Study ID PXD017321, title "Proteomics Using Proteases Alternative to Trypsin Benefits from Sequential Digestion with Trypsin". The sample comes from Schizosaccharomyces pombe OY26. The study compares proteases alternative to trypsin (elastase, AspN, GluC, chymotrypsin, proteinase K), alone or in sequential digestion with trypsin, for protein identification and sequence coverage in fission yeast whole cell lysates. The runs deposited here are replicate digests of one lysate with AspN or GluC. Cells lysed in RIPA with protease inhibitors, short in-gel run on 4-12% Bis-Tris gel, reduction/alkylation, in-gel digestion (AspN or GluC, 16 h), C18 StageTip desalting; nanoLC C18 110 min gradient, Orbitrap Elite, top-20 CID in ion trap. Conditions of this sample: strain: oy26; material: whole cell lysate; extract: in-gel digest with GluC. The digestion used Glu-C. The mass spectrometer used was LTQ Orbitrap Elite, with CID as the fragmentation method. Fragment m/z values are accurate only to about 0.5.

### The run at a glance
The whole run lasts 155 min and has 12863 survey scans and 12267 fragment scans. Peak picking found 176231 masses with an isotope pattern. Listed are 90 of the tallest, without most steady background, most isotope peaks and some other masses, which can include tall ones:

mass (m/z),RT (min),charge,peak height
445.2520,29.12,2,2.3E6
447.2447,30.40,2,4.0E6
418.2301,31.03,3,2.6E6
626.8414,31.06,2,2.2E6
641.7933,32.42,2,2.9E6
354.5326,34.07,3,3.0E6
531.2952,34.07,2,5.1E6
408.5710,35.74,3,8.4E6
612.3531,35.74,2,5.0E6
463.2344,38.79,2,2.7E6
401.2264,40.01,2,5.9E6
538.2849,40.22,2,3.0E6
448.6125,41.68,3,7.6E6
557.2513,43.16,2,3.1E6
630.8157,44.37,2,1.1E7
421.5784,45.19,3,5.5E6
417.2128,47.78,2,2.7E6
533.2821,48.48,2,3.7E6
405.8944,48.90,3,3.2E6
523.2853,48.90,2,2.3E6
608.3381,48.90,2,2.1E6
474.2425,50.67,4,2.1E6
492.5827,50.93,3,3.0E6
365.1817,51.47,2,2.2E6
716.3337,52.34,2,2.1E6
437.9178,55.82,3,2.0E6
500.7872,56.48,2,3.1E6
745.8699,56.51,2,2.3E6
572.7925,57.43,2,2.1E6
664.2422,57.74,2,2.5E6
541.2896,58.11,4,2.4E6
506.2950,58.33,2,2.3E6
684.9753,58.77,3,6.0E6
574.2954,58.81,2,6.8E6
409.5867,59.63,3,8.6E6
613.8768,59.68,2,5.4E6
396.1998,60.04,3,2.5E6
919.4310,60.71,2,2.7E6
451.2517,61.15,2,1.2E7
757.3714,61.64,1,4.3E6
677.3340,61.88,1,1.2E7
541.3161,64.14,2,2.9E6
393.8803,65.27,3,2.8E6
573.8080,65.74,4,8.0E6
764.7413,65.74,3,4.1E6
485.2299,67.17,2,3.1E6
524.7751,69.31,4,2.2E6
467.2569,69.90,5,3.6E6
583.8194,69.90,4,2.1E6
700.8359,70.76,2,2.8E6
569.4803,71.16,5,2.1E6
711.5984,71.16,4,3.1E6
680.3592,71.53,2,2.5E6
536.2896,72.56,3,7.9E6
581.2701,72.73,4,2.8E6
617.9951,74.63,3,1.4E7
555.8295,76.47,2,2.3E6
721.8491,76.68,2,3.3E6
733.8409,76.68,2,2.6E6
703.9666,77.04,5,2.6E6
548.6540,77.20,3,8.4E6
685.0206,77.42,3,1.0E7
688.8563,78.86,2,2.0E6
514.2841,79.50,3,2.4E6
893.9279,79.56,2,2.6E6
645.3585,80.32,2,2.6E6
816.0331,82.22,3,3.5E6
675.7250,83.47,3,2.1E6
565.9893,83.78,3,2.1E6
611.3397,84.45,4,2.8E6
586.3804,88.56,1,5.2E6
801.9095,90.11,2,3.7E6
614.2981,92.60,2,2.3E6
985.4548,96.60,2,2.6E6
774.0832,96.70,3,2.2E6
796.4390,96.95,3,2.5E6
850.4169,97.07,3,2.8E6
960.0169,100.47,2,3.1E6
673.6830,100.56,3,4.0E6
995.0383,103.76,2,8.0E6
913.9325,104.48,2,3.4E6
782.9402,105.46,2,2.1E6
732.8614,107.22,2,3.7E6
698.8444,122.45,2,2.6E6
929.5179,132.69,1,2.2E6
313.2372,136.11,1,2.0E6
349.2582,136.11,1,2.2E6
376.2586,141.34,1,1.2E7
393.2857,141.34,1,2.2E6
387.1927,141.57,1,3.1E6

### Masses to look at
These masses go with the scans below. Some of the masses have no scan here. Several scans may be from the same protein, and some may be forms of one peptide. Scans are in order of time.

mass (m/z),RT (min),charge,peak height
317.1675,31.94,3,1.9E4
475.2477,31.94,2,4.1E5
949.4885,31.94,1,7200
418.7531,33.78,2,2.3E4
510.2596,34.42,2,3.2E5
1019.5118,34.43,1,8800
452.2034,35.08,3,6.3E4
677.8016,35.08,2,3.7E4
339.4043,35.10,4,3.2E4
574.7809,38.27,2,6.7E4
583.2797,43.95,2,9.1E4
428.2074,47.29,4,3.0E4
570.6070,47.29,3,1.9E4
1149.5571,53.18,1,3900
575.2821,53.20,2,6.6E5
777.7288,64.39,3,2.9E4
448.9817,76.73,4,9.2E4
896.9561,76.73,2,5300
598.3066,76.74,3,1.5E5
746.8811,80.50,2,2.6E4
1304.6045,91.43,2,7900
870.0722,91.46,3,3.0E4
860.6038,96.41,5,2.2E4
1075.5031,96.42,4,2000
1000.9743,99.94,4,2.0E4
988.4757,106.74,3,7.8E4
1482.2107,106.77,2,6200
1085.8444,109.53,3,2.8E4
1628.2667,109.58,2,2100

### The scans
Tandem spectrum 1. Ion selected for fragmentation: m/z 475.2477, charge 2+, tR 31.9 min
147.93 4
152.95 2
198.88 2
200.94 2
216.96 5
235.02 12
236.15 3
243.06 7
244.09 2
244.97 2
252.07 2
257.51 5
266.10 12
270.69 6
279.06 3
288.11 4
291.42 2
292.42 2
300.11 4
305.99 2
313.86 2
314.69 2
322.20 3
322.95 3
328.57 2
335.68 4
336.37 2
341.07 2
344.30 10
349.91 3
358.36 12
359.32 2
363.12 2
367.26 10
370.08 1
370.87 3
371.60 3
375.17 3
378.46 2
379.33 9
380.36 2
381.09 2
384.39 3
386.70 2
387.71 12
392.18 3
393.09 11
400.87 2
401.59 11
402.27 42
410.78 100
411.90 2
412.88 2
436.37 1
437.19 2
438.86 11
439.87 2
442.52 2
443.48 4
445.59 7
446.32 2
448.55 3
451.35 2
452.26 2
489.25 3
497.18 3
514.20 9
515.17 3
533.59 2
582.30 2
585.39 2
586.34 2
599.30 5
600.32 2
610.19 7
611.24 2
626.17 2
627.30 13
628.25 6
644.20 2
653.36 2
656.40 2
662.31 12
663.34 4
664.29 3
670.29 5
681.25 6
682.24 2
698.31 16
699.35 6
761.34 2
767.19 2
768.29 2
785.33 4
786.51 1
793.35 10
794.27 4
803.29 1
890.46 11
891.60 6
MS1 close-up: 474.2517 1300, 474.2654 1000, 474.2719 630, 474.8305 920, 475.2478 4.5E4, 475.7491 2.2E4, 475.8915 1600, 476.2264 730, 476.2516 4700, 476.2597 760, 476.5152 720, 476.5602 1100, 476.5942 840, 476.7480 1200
Best match: RMSRIASE
Est. probability: 0.99
Explained peaks:
| m/z | ion |
|---|---|
| 698.31 | b6-NH3+ |
| 627.30 | b5-NH3+ |
| 358.36 | b6++ or b3-NH3+ |
| 235.02 | y2+ |
| 662.31 | y6+ |
| 266.10 | b4++ |
| 401.59 | b7++ |
| 793.35 | y7+ |
| 514.20 | b4-NH3+ |
| 699.35 | b6-NH3+ M+1 |
| 628.25 | b5-NH3+ M+1 |
| 147.93 | y1+ |
| 794.27 | y7+ M+1 |
| 663.34 | y6+ M+1 |
| 785.33 | b7-NH3+ |
| 375.17 | b3+ |
| 515.17 | b4-NH3+ M+1 |
| 786.51 | b7-NH3+ M+1 |

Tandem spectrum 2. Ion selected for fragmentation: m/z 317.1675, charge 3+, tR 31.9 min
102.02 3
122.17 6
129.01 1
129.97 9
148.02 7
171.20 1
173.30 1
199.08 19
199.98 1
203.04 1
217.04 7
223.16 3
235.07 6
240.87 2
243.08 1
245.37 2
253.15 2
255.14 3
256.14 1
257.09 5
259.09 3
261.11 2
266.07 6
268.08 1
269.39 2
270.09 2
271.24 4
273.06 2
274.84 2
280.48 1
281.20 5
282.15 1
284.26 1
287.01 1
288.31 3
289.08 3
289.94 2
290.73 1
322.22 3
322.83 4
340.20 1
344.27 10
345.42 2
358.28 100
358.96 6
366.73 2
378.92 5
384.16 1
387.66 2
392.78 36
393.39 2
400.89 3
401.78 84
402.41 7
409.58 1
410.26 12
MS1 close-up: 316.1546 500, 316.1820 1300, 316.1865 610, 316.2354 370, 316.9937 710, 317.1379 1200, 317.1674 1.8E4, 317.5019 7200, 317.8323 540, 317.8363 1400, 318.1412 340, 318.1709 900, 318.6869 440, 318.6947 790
Same neutral mass as scan 1, at another charge and at about the same time. The peaks in common include that scan's b7++, y1+ and y2+.
Best match: RMSRIASE
Est. probability: 0.99
Explained peaks:
| m/z | ion |
|---|---|
| 358.28 | b6++ |
| 401.78 | b7++ |
| 392.78 | b7-H2O++ |
| 129.97 | y1-H2O+ |
| 148.02 | y1+ |
| 235.07 | y2+ |

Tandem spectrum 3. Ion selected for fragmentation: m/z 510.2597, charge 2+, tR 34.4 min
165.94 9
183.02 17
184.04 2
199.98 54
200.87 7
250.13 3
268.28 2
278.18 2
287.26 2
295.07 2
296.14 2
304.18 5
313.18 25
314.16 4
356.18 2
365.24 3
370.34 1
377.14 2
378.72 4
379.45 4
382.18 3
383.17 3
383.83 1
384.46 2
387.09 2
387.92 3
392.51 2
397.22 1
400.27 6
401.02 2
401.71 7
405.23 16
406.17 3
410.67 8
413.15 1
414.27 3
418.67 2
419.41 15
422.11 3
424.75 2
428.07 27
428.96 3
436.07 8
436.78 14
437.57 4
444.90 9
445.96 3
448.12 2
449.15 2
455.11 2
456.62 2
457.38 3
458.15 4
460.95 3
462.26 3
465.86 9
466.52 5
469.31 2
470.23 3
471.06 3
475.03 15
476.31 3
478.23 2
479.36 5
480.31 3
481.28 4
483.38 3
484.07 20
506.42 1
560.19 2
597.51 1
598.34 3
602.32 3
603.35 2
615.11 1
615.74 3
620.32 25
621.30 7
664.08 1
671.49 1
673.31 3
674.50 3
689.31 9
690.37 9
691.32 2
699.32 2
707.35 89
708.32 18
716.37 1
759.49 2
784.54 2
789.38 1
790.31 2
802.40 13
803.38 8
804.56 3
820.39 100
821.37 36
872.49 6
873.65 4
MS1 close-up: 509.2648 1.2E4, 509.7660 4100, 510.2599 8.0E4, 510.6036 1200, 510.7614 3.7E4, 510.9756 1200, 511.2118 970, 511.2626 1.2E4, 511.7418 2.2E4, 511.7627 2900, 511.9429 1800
Best match: AQLSNTTRE
Est. probability: 0.99
Explained peaks:
| m/z | ion |
|---|---|
| 820.39 | y7+ |
| 707.35 | y6+ |
| 199.98 | b2+ |
| 821.37 | y7+ M+1 |
| 620.32 | y5+ |
| 313.18 | b3+ |
| 708.32 | y6+ M+1 |
| 183.02 | b2-NH3+ |
| 405.23 | y3+ |
| 475.03 | y8++ |
| 436.78 | b8++ |
| 802.40 | y7-H2O+ |
| 465.86 | y8-H2O++ |
| 690.37 | y6-NH3+ |
| 689.31 | y6-H2O+ |
| 410.67 | y7++ |
| 621.30 | y5+ M+1 |
| 872.49 | b8+ |
| 400.27 | b4+ |
| 304.18 | y2+ |
| 873.65 | b8+ M+1 |
| 406.17 | y3+ M+1 |
| 382.18 | b4-H2O+ |
| 602.32 | y5-H2O+ |
| 598.34 | b6-NH3+ |
| 296.14 | b3-NH3+ |
| 691.32 | y6-NH3+ M+1 |

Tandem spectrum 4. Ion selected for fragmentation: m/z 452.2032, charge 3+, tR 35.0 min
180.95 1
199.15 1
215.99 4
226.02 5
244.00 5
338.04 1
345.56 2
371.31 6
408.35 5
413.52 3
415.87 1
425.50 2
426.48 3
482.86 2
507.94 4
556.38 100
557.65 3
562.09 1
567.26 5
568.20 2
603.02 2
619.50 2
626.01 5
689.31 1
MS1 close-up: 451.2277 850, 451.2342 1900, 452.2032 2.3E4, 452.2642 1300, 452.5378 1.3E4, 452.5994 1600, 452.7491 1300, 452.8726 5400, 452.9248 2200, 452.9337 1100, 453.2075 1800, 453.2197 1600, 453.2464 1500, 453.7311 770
Best match: NEPGMHPHVHAE
Est. probability: 0.90
Explained peaks:
| m/z | ion |
|---|---|
| 556.38 | y10++ |
| 371.31 | y10+++ |
| 226.02 | b2-H2O+ |
| 244.00 | b2+ |
| 507.94 | y9++ |
| 215.99 | a2+ |
| 689.31 | y6+ |

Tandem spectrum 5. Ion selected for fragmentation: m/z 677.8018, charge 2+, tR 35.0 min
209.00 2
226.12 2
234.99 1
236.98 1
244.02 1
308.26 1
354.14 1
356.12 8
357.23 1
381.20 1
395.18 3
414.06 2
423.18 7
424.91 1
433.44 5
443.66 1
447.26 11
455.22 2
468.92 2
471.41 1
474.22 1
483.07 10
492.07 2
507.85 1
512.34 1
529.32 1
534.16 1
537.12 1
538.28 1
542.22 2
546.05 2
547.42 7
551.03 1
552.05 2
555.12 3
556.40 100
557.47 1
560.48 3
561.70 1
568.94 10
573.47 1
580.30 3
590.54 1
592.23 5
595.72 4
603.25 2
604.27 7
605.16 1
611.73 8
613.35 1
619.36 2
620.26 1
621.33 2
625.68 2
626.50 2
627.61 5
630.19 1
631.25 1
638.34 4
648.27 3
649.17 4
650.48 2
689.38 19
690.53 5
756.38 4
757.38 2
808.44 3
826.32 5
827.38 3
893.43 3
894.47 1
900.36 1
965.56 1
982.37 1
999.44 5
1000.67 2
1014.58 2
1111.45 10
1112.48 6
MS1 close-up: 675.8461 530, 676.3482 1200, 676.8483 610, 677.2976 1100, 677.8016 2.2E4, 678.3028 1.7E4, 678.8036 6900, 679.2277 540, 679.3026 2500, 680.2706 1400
Best match: NEPGMHPHVHAE
Est. probability: 0.99
Explained peaks:
| m/z | ion |
|---|---|
| 556.40 | y10++ |
| 689.38 | y6+ |
| 1111.45 | y10+ |
| 568.94 | b10++ |
| 356.12 | y3+ |
| 1112.48 | y10+ M+1 |
| 690.53 | y6+ M+1 |
| 999.44 | b9+ |
| 826.32 | y7+ |
| 592.23 | y5+ |
| 649.17 | b6-NH3+ |
| 808.44 | y7-H2O+ |
| 827.38 | y7+ M+1 |
| 648.27 | b6-H2O+ |
| 455.22 | y4+ |
| 357.23 | y3+ M+1 |

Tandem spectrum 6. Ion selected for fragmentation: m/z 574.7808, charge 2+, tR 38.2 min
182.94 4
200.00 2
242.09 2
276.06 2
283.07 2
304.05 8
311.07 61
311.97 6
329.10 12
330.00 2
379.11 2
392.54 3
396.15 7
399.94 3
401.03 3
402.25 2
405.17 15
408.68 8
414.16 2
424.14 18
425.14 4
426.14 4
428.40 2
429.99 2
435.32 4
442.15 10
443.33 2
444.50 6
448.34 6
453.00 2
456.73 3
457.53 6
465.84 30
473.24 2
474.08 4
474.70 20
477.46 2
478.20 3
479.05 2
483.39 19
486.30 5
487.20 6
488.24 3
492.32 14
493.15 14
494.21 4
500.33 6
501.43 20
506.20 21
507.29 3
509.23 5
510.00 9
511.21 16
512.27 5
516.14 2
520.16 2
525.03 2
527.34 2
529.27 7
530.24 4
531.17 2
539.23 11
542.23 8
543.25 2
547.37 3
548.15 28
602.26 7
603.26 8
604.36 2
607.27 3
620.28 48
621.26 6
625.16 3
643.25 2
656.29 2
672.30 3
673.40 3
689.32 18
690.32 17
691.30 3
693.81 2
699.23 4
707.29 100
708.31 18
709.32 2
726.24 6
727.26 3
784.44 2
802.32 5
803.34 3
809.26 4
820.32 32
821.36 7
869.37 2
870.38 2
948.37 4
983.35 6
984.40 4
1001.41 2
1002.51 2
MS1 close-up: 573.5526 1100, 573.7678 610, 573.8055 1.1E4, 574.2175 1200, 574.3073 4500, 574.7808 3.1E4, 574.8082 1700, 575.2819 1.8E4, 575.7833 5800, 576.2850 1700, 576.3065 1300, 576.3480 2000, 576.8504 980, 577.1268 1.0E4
Relative to scan 3, this peptide measures about 129.04 Da heavier. Shared peaks include scan 3's y2+, y3+, y5+, y6+, y7+ and y8++. Moved by the same mass: that scan's b2+ to 329.10 (b3+ here), b3+ to 442.15 (b4+ here), b4+ to 529.27 (b5+ here).
Best match: EAQLSNTTRE
Est. probability: 0.99
Explained peaks:
| m/z | ion |
|---|---|
| 707.29 | y6+ |
| 311.07 | b3-H2O+ or y5++ |
| 620.28 | y5+ |
| 820.32 | y7+ |
| 465.84 | y8-H2O++ |
| 506.20 | y4+ |
| 501.43 | b9++ or y9-H2O++ |
| 474.70 | y8++ |
| 689.32 | y6-H2O+ |
| 424.14 | b4-H2O+ |
| 708.31 | y6+ M+1 |
| 511.21 | b5-H2O+ |
| 405.17 | y3+ |
| 329.10 | b3+ |
| 442.15 | b4+ |
| 304.05 | y2+ |
| 603.26 | y5-NH3+ |
| 529.27 | b5+ |
| 602.26 | y5-H2O+ |
| 821.36 | y7+ M+1 |
| 621.26 | y5+ M+1 |
| 802.32 | y7-H2O+ |
| 948.37 | y8+ |
| 182.94 | b2-H2O+ |
| 507.29 | y4+ M+1 |
| 643.25 | b6+ |
| 604.36 | y5-NH3+ M+1 |
| 443.33 | b4+ M+1 |
| 414.16 | a4+ |

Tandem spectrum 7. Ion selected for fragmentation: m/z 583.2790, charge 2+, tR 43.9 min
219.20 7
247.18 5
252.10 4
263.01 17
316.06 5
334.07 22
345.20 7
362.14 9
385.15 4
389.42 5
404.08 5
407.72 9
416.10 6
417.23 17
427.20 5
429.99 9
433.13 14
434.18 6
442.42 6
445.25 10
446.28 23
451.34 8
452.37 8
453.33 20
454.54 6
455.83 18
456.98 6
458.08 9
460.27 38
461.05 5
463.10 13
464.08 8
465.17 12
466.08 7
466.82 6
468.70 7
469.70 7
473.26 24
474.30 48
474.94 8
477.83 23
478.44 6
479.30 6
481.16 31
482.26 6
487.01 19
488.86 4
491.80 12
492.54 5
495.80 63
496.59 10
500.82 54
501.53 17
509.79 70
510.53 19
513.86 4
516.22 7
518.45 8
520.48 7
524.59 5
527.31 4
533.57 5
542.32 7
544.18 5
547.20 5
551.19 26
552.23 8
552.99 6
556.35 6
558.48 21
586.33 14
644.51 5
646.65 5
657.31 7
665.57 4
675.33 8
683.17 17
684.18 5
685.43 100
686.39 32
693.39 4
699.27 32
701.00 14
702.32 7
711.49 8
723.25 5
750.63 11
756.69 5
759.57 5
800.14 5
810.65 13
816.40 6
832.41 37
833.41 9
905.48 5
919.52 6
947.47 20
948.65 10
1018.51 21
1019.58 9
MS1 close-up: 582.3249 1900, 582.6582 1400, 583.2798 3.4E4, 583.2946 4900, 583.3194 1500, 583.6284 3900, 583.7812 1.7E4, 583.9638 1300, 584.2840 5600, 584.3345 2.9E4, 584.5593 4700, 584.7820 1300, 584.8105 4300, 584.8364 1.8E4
Best match: TSRQIVM[Oxidation]DAE
Est. probability: 0.99
Explained peaks:
| m/z | ion |
|---|---|
| 685.43 | b6+ |
| 509.79 | b9++ |
| 474.30 | b8++ |
| 832.41 | b7+ |
| 686.39 | b6+ M+1 |
| 481.16 | y4+ |
| 473.26 | b4+ |
| 334.07 | y3+ |
| 1018.51 | b9+ |
| 947.47 | b8+ |
| 586.33 | b5+ |
| 463.10 | y4-H2O+ |
| 948.65 | b8+ M+1 |
| 445.25 | a4+ |
| 1019.58 | b9+ M+1 |
| 833.41 | b7+ M+1 |
| 675.33 | y6-H2O+ |
| 219.20 | y2+ |
| 345.20 | b3+ |
| 919.52 | a8+ |
| 482.26 | y4+ M+1 |
| 693.39 | y6+ |

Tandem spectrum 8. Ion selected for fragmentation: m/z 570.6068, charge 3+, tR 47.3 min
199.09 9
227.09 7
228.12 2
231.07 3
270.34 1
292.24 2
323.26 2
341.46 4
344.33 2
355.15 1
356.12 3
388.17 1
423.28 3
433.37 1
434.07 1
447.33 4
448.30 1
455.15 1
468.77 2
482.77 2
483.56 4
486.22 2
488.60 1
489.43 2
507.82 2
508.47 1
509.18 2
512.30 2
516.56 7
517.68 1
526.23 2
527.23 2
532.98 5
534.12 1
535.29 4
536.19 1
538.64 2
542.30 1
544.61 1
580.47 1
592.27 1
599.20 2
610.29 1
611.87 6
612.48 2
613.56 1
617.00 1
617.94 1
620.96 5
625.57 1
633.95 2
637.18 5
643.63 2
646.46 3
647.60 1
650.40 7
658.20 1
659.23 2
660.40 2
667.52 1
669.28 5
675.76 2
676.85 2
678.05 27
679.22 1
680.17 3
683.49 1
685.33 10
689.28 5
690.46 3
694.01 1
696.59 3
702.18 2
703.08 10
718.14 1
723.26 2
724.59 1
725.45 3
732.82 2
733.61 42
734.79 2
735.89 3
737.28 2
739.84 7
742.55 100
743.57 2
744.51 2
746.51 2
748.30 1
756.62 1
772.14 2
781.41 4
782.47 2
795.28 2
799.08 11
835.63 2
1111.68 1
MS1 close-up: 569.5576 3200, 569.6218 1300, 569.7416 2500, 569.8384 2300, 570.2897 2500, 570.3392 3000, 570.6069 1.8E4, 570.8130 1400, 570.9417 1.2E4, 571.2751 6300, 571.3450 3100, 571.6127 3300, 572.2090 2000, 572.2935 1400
Against scan 4, this peptide measures about 355.21 Da heavier. Recurring here: scan 4's y6+ and y9++. Shifted by that mass: scan 4's b2+ to 599.20 (b5+ here).
Best match: IIENEPGMHPHVHAE
Est. probability: 0.98
Explained peaks:
| m/z | ion |
|---|---|
| 742.55 | y13++ |
| 733.61 | y13-H2O++ |
| 678.05 | b12++ or y12++ |
| 799.08 | y14++ |
| 199.09 | a2+ |
| 227.09 | b2+ |
| 689.28 | y6+ |
| 620.96 | y11++ |
| 690.46 | y6+ M+1 |
| 599.20 | b5+ |
| 507.82 | y9++ |

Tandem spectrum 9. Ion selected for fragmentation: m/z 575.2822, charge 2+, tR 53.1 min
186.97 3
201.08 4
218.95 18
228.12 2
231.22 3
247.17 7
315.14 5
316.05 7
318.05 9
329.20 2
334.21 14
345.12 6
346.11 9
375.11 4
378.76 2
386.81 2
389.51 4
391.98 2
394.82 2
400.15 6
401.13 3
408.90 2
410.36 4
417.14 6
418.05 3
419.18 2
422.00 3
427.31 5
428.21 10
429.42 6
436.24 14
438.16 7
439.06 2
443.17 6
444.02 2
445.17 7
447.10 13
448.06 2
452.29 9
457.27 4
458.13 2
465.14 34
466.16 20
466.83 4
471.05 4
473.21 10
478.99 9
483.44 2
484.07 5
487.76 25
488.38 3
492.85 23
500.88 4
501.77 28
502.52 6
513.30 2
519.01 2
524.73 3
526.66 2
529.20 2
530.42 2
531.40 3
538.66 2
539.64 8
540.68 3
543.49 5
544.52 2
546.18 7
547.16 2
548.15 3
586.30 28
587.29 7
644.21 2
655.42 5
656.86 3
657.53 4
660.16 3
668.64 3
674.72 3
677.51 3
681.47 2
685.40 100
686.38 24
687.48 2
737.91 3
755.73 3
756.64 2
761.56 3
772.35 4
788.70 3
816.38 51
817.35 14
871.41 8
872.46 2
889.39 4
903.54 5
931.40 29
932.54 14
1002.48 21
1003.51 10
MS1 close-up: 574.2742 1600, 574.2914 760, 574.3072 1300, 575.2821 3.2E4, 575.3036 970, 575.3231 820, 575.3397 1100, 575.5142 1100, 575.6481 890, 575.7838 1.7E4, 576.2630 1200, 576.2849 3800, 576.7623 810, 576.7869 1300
Against scan 7, the neutral mass is about 15.99 Da lighter. Recurring here: that scan's b3+, b4+, b5+, b6+, y2+ and y3+. Shifted by that mass, divided by the ion's charge: that scan's b7+ to 816.38, b8+ to 931.40, b9+ to 1002.48, b9++ to 501.77, y4+ to 465.14.
Best match: TSRQIVMDAE
Est. probability: 0.99
Explained peaks:
| m/z | ion |
|---|---|
| 685.40 | b6+ |
| 816.38 | b7+ |
| 465.14 | y4+ |
| 931.40 | b8+ |
| 501.77 | b9++ |
| 586.30 | b5+ |
| 686.38 | b6+ M+1 |
| 1002.48 | b9+ |
| 218.95 | y2+ |
| 932.54 | b8+ M+1 |
| 334.21 | y3+ |
| 817.35 | b7+ M+1 |
| 447.10 | y4-H2O+ |
| 473.21 | b4+ |
| 1003.51 | b9+ M+1 |
| 546.18 | y5-H2O+ |
| 587.29 | b5+ M+1 |
| 316.05 | y3-H2O+ |
| 345.12 | b3+ |
| 201.08 | y2-H2O+ |
| 547.16 | y5-H2O+ M+1 |

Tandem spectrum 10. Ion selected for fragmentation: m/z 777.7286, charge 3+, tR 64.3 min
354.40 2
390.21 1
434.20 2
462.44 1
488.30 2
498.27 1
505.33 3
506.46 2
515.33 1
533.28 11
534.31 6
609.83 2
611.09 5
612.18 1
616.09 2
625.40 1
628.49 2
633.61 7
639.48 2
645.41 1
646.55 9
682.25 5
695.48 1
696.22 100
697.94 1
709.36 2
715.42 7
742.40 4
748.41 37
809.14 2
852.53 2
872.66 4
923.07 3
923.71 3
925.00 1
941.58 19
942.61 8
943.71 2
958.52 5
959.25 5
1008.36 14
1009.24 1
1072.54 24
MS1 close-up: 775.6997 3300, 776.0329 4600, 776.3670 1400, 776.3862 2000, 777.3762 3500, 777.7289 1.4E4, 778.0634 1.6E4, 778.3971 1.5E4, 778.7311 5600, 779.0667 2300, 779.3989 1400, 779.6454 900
Best match: RMSRIASESSDAVPQQTAVQVA
Est. probability: 0.90
Explained peaks:
| m/z | ion |
|---|---|
| 696.22 | b13++ |
| 748.41 | b21+++ |
| 941.58 | y9+ |
| 1008.36 | b19++ |
| 533.28 | b15-H2O+++ |
| 646.55 | b12++ |
| 942.61 | y9+ M+1 |
| 715.42 | b6+ |
| 611.09 | b11++ |
| 958.52 | b18++ |
| 872.66 | b16++ |
| 923.07 | b17++ |

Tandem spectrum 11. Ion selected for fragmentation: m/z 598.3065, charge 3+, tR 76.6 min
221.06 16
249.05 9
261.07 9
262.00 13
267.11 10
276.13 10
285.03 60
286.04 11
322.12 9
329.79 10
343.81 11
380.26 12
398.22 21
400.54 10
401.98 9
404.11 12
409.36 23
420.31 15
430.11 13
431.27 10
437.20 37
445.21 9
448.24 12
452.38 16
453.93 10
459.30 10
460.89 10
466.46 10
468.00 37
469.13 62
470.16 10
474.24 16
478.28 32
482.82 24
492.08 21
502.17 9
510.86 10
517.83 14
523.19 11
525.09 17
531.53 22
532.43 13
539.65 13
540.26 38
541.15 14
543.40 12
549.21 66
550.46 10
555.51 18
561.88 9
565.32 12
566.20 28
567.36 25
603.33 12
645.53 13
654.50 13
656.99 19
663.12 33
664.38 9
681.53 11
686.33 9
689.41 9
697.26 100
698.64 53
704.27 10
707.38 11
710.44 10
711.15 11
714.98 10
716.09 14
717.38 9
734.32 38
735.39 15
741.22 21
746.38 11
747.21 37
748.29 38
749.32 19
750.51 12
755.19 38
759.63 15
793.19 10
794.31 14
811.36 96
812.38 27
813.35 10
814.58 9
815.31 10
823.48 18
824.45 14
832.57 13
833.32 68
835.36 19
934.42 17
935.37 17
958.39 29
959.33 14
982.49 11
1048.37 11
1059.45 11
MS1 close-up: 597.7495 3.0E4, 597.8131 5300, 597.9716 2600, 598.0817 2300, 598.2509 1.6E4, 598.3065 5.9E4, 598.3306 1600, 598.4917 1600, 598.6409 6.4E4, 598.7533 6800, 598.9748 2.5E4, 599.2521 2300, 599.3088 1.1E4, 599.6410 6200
Best match: KFKQAMTFNLDALHE
Est. probability: 0.99
Explained peaks:
| m/z | ion |
|---|---|
| 697.26 | y6+ |
| 811.36 | y7+ |
| 833.32 | y14++ |
| 549.21 | b9++ or b14+++ |
| 469.13 | y4+ |
| 285.03 | y2+ |
| 698.64 | b12++ |
| 755.19 | b13++ |
| 734.32 | b6+ |
| 663.12 | b11++ |
| 958.39 | y8+ |
| 566.20 | y5-H2O+ |
| 812.38 | y7+ M+1 |
| 398.22 | y3+ |
| 835.36 | b7+ |
| 823.48 | b14++ |
| 735.39 | b6+ M+1 |
| 959.33 | y8+ M+1 |
| 404.11 | b3+ or b10+++ |
| 603.33 | b5+ |
| 982.49 | b8+ |
| 1059.45 | y9+ |
| 470.16 | y4+ M+1 |
| 276.13 | b2+ |

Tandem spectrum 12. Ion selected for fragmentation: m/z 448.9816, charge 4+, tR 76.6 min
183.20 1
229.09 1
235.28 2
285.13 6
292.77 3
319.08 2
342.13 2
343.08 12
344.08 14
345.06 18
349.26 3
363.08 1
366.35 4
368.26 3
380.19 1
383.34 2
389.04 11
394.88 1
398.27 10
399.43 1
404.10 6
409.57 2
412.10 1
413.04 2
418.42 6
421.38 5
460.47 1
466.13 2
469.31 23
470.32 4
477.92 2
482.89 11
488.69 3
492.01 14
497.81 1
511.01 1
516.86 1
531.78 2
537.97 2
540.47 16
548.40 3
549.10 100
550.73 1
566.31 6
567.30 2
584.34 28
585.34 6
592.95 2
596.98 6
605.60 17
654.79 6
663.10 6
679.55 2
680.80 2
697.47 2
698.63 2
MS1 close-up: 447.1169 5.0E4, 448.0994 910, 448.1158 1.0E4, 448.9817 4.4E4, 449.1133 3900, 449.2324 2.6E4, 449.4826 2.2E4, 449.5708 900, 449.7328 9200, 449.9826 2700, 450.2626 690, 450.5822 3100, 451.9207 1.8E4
Same neutral mass as scan 11, at another charge and at about the same time. Recurring here: that scan's b11++, y2+, y3+ and y4+.
Best match: KFKQAMTFNLDALHE
Est. probability: 0.99
Explained peaks:
| m/z | ion |
|---|---|
| 549.10 | b9++ |
| 584.34 | y5+ |
| 469.31 | y4+ |
| 605.60 | b10++ |
| 492.01 | b8++ |
| 482.89 | b8-H2O++ |
| 398.27 | y3+ |
| 285.13 | y2+ |
| 418.42 | b7++ |
| 663.10 | b11++ |
| 566.31 | y5-H2O+ |
| 470.32 | y4+ M+1 |
| 349.26 | y6++ |
| 567.30 | y5-H2O+ M+1 |
| 399.43 | y3+ M+1 |

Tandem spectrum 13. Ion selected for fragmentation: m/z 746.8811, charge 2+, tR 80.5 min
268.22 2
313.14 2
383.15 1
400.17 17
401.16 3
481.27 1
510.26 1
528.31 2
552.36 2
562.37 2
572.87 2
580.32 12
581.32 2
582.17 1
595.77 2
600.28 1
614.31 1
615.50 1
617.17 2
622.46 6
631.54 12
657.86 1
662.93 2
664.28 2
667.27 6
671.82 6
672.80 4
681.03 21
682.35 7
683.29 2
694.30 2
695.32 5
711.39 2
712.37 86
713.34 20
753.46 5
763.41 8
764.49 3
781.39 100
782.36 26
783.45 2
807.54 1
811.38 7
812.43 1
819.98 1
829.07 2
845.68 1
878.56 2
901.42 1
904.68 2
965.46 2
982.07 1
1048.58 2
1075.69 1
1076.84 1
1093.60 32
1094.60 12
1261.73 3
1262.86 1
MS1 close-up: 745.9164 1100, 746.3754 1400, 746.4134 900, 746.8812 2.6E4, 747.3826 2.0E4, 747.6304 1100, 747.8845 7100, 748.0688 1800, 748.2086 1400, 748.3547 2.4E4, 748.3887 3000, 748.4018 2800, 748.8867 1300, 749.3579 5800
Best match: HALSSWVPSQPAVN
Est. probability: 0.99
Explained peaks:
| m/z | ion |
|---|---|
| 781.39 | b7+ |
| 712.37 | y7+ |
| 1093.60 | b10+ |
| 782.36 | b7+ M+1 |
| 681.03 | b13++ |
| 713.34 | y7+ M+1 |
| 400.17 | y4+ |
| 631.54 | b12++ |
| 1094.60 | b10+ M+1 |
| 763.41 | b7-H2O+ |
| 682.35 | b6+ |
| 811.38 | y8+ |
| 695.32 | y7-NH3+ |
| 753.46 | a7+ |
| 1261.73 | b12+ |
| 401.16 | y4+ M+1 |
| 764.49 | b7-H2O+ M+1 |
| 683.29 | b6+ M+1 |
| 1262.86 | b12+ M+1 |
| 812.43 | y8+ M+1 |

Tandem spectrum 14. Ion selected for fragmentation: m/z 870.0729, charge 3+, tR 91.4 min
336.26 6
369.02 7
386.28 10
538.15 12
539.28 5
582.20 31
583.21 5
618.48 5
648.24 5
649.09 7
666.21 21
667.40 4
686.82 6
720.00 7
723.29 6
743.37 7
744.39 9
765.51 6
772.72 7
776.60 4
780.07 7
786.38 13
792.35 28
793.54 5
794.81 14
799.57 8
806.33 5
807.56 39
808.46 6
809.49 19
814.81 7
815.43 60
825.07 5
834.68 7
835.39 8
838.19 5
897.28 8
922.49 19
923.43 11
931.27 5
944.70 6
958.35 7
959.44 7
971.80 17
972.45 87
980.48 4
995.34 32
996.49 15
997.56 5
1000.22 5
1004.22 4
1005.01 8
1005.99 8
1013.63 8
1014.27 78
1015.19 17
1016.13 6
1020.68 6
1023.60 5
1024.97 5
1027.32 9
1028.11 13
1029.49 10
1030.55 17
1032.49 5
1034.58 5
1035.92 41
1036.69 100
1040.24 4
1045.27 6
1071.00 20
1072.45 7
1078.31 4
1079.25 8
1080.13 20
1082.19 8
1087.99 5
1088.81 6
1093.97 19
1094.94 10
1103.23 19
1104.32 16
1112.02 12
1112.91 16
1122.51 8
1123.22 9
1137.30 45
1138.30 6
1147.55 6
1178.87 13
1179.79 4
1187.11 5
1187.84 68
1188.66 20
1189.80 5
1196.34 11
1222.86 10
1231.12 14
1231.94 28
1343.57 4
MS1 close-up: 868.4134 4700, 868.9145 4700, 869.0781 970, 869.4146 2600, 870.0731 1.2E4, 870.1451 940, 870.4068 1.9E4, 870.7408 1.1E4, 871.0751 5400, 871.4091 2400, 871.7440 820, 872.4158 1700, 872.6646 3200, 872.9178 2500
Best match: AQGEPVPVEQVTHLQDDVQSDTSE
Est. probability: 0.99
Explained peaks:
| m/z | ion |
|---|---|
| 972.45 | b18++ |
| 1014.27 | y18++ |
| 1187.84 | b22++ |
| 1137.30 | b21++ |
| 1035.92 | b19++ |
| 807.56 | b15++ |
| 995.34 | y9+ |
| 582.20 | b6+ |
| 666.21 | y6+ |
| 922.49 | b17++ |
| 996.49 | y9+ M+1 |
| 1231.12 | b23++ |
| 538.15 | y5+ |
| 1112.02 | y20++ |
| 386.28 | b4+ |
| 1123.22 | y10+ |
| 743.37 | b14++ |
| 336.26 | y3+ |
| 686.82 | b13++ |
| 583.21 | b6+ M+1 |
| 648.24 | y6-H2O+ |
| 539.28 | y5+ M+1 |
| 667.40 | y6+ M+1 |

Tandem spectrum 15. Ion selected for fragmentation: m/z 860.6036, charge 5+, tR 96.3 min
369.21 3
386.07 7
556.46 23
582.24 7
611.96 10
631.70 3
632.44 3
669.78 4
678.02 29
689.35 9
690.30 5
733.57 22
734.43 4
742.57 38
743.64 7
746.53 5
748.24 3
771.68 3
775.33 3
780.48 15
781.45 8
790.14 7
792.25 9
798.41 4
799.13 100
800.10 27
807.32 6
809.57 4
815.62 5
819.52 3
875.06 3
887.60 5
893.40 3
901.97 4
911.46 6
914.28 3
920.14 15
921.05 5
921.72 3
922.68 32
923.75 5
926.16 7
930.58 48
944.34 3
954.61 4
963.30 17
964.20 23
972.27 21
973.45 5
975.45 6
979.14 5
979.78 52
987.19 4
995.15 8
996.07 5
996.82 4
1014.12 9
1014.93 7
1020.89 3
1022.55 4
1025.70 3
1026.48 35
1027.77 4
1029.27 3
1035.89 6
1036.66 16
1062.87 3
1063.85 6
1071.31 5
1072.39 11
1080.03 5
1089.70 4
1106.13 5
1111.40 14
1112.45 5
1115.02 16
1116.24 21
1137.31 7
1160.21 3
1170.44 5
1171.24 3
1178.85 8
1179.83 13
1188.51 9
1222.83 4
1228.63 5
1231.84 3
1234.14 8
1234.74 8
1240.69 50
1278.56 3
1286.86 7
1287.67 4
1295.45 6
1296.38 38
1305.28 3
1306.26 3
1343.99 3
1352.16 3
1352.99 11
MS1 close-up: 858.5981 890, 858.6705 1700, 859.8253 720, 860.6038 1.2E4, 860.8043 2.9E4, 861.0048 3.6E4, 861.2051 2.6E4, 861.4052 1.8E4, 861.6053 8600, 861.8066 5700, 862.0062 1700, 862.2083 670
Against scan 14, this peptide measures about 1690.78 Da heavier. The peaks in common include scan 14's b4+, b6+, b17++ and b18++.
Best match: AQGEPVPVEQVTHLQDDVQSDTSEIIENEPGMHPHVHAE
Est. probability: 0.99
Explained peaks:
| m/z | ion |
|---|---|
| 799.13 | y14++ |
| 1240.69 | y11+ |
| 742.57 | y13++ |
| 922.68 | b17++ |
| 678.02 | y12++ or b13-H2O++ |
| 556.46 | y10++ |
| 972.27 | b18++ |
| 1115.02 | y20++ |
| 920.14 | y16++ |
| 1111.40 | y10+ |
| 689.35 | y6+ |
| 1014.12 | y18++ |
| 1178.85 | b22-H2O++ or y21++ |
| 386.07 | b4+ |
| 582.24 | b6+ |
| 1112.45 | y10+ M+1 |
| 1228.63 | y22++ |
| 690.30 | y6+ M+1 |

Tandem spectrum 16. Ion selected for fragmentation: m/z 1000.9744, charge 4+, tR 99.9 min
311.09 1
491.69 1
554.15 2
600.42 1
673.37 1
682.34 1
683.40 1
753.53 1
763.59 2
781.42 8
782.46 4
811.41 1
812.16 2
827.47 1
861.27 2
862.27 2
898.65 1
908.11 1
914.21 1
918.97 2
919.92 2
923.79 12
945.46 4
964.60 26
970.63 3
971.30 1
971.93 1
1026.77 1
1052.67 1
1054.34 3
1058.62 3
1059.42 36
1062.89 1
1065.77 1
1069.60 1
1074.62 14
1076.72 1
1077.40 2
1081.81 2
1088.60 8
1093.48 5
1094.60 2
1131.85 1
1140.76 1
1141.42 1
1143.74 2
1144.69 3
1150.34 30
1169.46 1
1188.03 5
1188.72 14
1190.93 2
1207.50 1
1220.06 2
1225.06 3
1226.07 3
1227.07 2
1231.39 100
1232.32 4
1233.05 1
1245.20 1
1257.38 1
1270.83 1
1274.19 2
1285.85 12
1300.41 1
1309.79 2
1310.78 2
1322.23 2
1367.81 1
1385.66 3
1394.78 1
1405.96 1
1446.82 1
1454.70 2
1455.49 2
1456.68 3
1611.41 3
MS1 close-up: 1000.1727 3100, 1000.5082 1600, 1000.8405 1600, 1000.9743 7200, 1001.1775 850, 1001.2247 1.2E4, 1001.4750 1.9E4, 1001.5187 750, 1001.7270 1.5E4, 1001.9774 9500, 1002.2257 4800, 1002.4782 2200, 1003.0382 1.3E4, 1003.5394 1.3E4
Best match: HALSSWVPSQPAVNFVKPQIEDDAQSDARSWNEYE
Est. probability: 0.99
Explained peaks:
| m/z | ion |
|---|---|
| 1231.39 | b33+++ |
| 964.60 | y16++ or b18-H2O++ |
| 1074.62 | y28+++ |
| 781.42 | b7+ |
| 1188.03 | b32+++ |
| 1093.48 | b10+ |
| 782.46 | b7+ M+1 |
| 1456.68 | b14-H2O+ |
| 1054.34 | y8+ |
| 1455.49 | y12+ |
| 1094.60 | b10+ M+1 |

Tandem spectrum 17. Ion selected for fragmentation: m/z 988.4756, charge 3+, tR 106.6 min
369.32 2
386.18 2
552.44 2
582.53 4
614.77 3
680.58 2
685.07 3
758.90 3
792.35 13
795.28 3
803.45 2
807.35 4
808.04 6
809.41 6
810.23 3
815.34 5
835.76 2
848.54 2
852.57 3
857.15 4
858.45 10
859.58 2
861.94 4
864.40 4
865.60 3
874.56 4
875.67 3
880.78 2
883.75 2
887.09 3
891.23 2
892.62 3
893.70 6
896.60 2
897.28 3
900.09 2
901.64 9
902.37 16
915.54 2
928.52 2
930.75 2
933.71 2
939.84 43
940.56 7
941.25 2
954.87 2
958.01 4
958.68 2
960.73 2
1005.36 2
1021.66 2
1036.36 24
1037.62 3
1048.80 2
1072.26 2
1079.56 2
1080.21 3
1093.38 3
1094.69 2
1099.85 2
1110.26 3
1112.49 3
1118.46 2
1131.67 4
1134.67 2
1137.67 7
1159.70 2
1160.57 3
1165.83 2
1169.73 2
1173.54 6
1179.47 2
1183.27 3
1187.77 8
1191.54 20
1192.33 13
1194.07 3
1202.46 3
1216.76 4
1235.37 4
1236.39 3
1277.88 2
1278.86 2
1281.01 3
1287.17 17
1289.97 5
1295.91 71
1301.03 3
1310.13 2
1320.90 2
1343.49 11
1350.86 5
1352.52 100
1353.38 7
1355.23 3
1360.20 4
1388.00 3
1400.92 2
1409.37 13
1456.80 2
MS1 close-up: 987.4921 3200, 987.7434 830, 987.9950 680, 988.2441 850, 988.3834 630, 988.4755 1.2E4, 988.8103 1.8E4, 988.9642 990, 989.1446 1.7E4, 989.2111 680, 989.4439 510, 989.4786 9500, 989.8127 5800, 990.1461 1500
Compared with scan 14, the neutral mass is about 355.21 Da heavier. Recurring here: that scan's b4+ and b19++. Shifted by that mass, divided by the ion's charge: that scan's y18++ to 1191.54 (y21++ here).
Best match: AQGEPVPVEQVTHLQDDVQSDTSEIIE
Est. probability: 0.90
Explained peaks:
| m/z | ion |
|---|---|
| 1352.52 | b25++ |
| 1295.91 | b24++ |
| 1036.36 | b19++ |
| 1191.54 | y21++ |
| 1343.49 | b25-H2O++ or b25-NH3++ |
| 1134.67 | b11+ |
| 915.54 | y16++ |
| 386.18 | b4+ |

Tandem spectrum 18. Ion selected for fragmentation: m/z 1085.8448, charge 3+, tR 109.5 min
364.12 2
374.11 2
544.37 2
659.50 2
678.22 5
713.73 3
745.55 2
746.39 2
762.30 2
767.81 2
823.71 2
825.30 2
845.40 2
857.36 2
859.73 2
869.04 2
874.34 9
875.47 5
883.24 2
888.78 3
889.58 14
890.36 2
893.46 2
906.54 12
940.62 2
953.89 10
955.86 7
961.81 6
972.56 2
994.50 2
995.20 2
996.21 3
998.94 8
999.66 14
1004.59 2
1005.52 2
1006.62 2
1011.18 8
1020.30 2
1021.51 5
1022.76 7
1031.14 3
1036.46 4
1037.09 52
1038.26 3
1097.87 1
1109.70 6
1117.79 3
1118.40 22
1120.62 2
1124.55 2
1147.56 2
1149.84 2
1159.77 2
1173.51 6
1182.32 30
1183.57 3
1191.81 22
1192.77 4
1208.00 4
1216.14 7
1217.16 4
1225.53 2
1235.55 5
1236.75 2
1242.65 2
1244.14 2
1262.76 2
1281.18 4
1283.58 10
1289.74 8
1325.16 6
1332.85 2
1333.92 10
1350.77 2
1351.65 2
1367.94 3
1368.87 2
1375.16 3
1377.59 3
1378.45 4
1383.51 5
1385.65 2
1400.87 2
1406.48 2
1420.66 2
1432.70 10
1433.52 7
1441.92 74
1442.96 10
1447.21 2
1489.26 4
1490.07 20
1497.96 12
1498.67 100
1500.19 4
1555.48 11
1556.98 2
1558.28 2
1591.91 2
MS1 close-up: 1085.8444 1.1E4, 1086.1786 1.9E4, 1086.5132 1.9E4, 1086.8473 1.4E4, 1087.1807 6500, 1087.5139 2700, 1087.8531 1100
Against scan 17, this peptide measures about 292.11 Da heavier. Shared peaks include that scan's y21++. Shifted by that mass, divided by the ion's charge: that scan's b4+ to 678.22 (b6+ here), b19++ to 1182.32 (b21++ here), b24++ to 1441.92 (b26++ here), b25++ to 1498.67 (b27++ here).
Best match: YEAQGEPVPVEQVTHLQDDVQSDTSEIIE
Est. probability: 0.99
Explained peaks:
| m/z | ion |
|---|---|
| 1498.67 | b27++ |
| 1441.92 | b26++ |
| 1037.09 | b28+++ |
| 1182.32 | b21++ |
| 1191.81 | y21++ |
| 1118.40 | b20++ |
| 889.58 | b16++ |
| 906.54 | y16-H2O++ |
| 1333.92 | b24++ |
| 1283.58 | b23++ |
| 1432.70 | b26-H2O++ |
| 953.89 | b17++ |
| 874.34 | b8+ |
| 1289.74 | y23++ |
| 1011.18 | b18++ |
| 1235.55 | y11+ |
| 678.22 | b6+ |
| 1021.51 | y9+ |
| 857.36 | b8-NH3+ |
| 1591.91 | y14+ |
| 893.46 | y8+ |

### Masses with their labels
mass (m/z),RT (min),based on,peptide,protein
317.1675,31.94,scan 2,RMSRIASE,pil1
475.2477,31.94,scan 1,RMSRIASE,pil1
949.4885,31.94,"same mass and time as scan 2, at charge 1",RMSRIASE,pil1
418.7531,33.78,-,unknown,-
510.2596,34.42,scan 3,AQLSNTTRE,pil1
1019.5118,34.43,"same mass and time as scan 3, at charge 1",AQLSNTTRE,pil1
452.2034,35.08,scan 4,NEPGMHPHVHAE,pil1
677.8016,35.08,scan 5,NEPGMHPHVHAE,pil1
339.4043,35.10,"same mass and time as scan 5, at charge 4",NEPGMHPHVHAE,pil1
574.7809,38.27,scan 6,EAQLSNTTRE,pil1
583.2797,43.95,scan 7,TSRQIVM[Oxidation]DAE,pil1
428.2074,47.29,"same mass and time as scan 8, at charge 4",IIENEPGMHPHVHAE,pil1
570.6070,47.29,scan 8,IIENEPGMHPHVHAE,pil1
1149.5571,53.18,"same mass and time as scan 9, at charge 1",TSRQIVMDAE,pil1
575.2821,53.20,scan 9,TSRQIVMDAE,pil1
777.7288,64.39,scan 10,RMSRIASESSDAVPQQTAVQVA,pil1
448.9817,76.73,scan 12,KFKQAMTFNLDALHE,pil1
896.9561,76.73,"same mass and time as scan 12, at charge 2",KFKQAMTFNLDALHE,pil1
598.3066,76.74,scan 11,KFKQAMTFNLDALHE,pil1
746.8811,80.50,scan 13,HALSSWVPSQPAVN,pil1
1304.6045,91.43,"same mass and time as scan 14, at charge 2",AQGEPVPVEQVTHLQDDVQSDTSE,pil1
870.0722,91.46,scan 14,AQGEPVPVEQVTHLQDDVQSDTSE,pil1
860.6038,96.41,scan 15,AQGEPVPVEQVTHLQDDVQSDTSEIIENEPGMHPHVHAE,pil1
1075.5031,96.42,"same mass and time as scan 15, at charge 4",AQGEPVPVEQVTHLQDDVQSDTSEIIENEPGMHPHVHAE,pil1
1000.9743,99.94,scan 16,HALSSWVPSQPAVNFVKPQIEDDAQSDARSWNEYE,pil1
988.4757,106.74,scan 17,AQGEPVPVEQVTHLQDDVQSDTSEIIE,pil1
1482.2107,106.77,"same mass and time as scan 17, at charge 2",AQGEPVPVEQVTHLQDDVQSDTSEIIE,pil1
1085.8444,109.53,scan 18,YEAQGEPVPVEQVTHLQDDVQSDTSEIIE,pil1
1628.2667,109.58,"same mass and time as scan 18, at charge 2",YEAQGEPVPVEQVTHLQDDVQSDTSEIIE,pil1

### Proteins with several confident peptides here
- Scans 1, 2, 3, 4, 5, 6, 7, 8, 9, 10, 11, 12, 13, 14, 15, 16, 17 and 18: 14 peptides of Probable sphingolipid long chain base-responsive protein pil1 (pil1, O74960). These scans cover residues 184-208 and 246-351 of its 351 residues.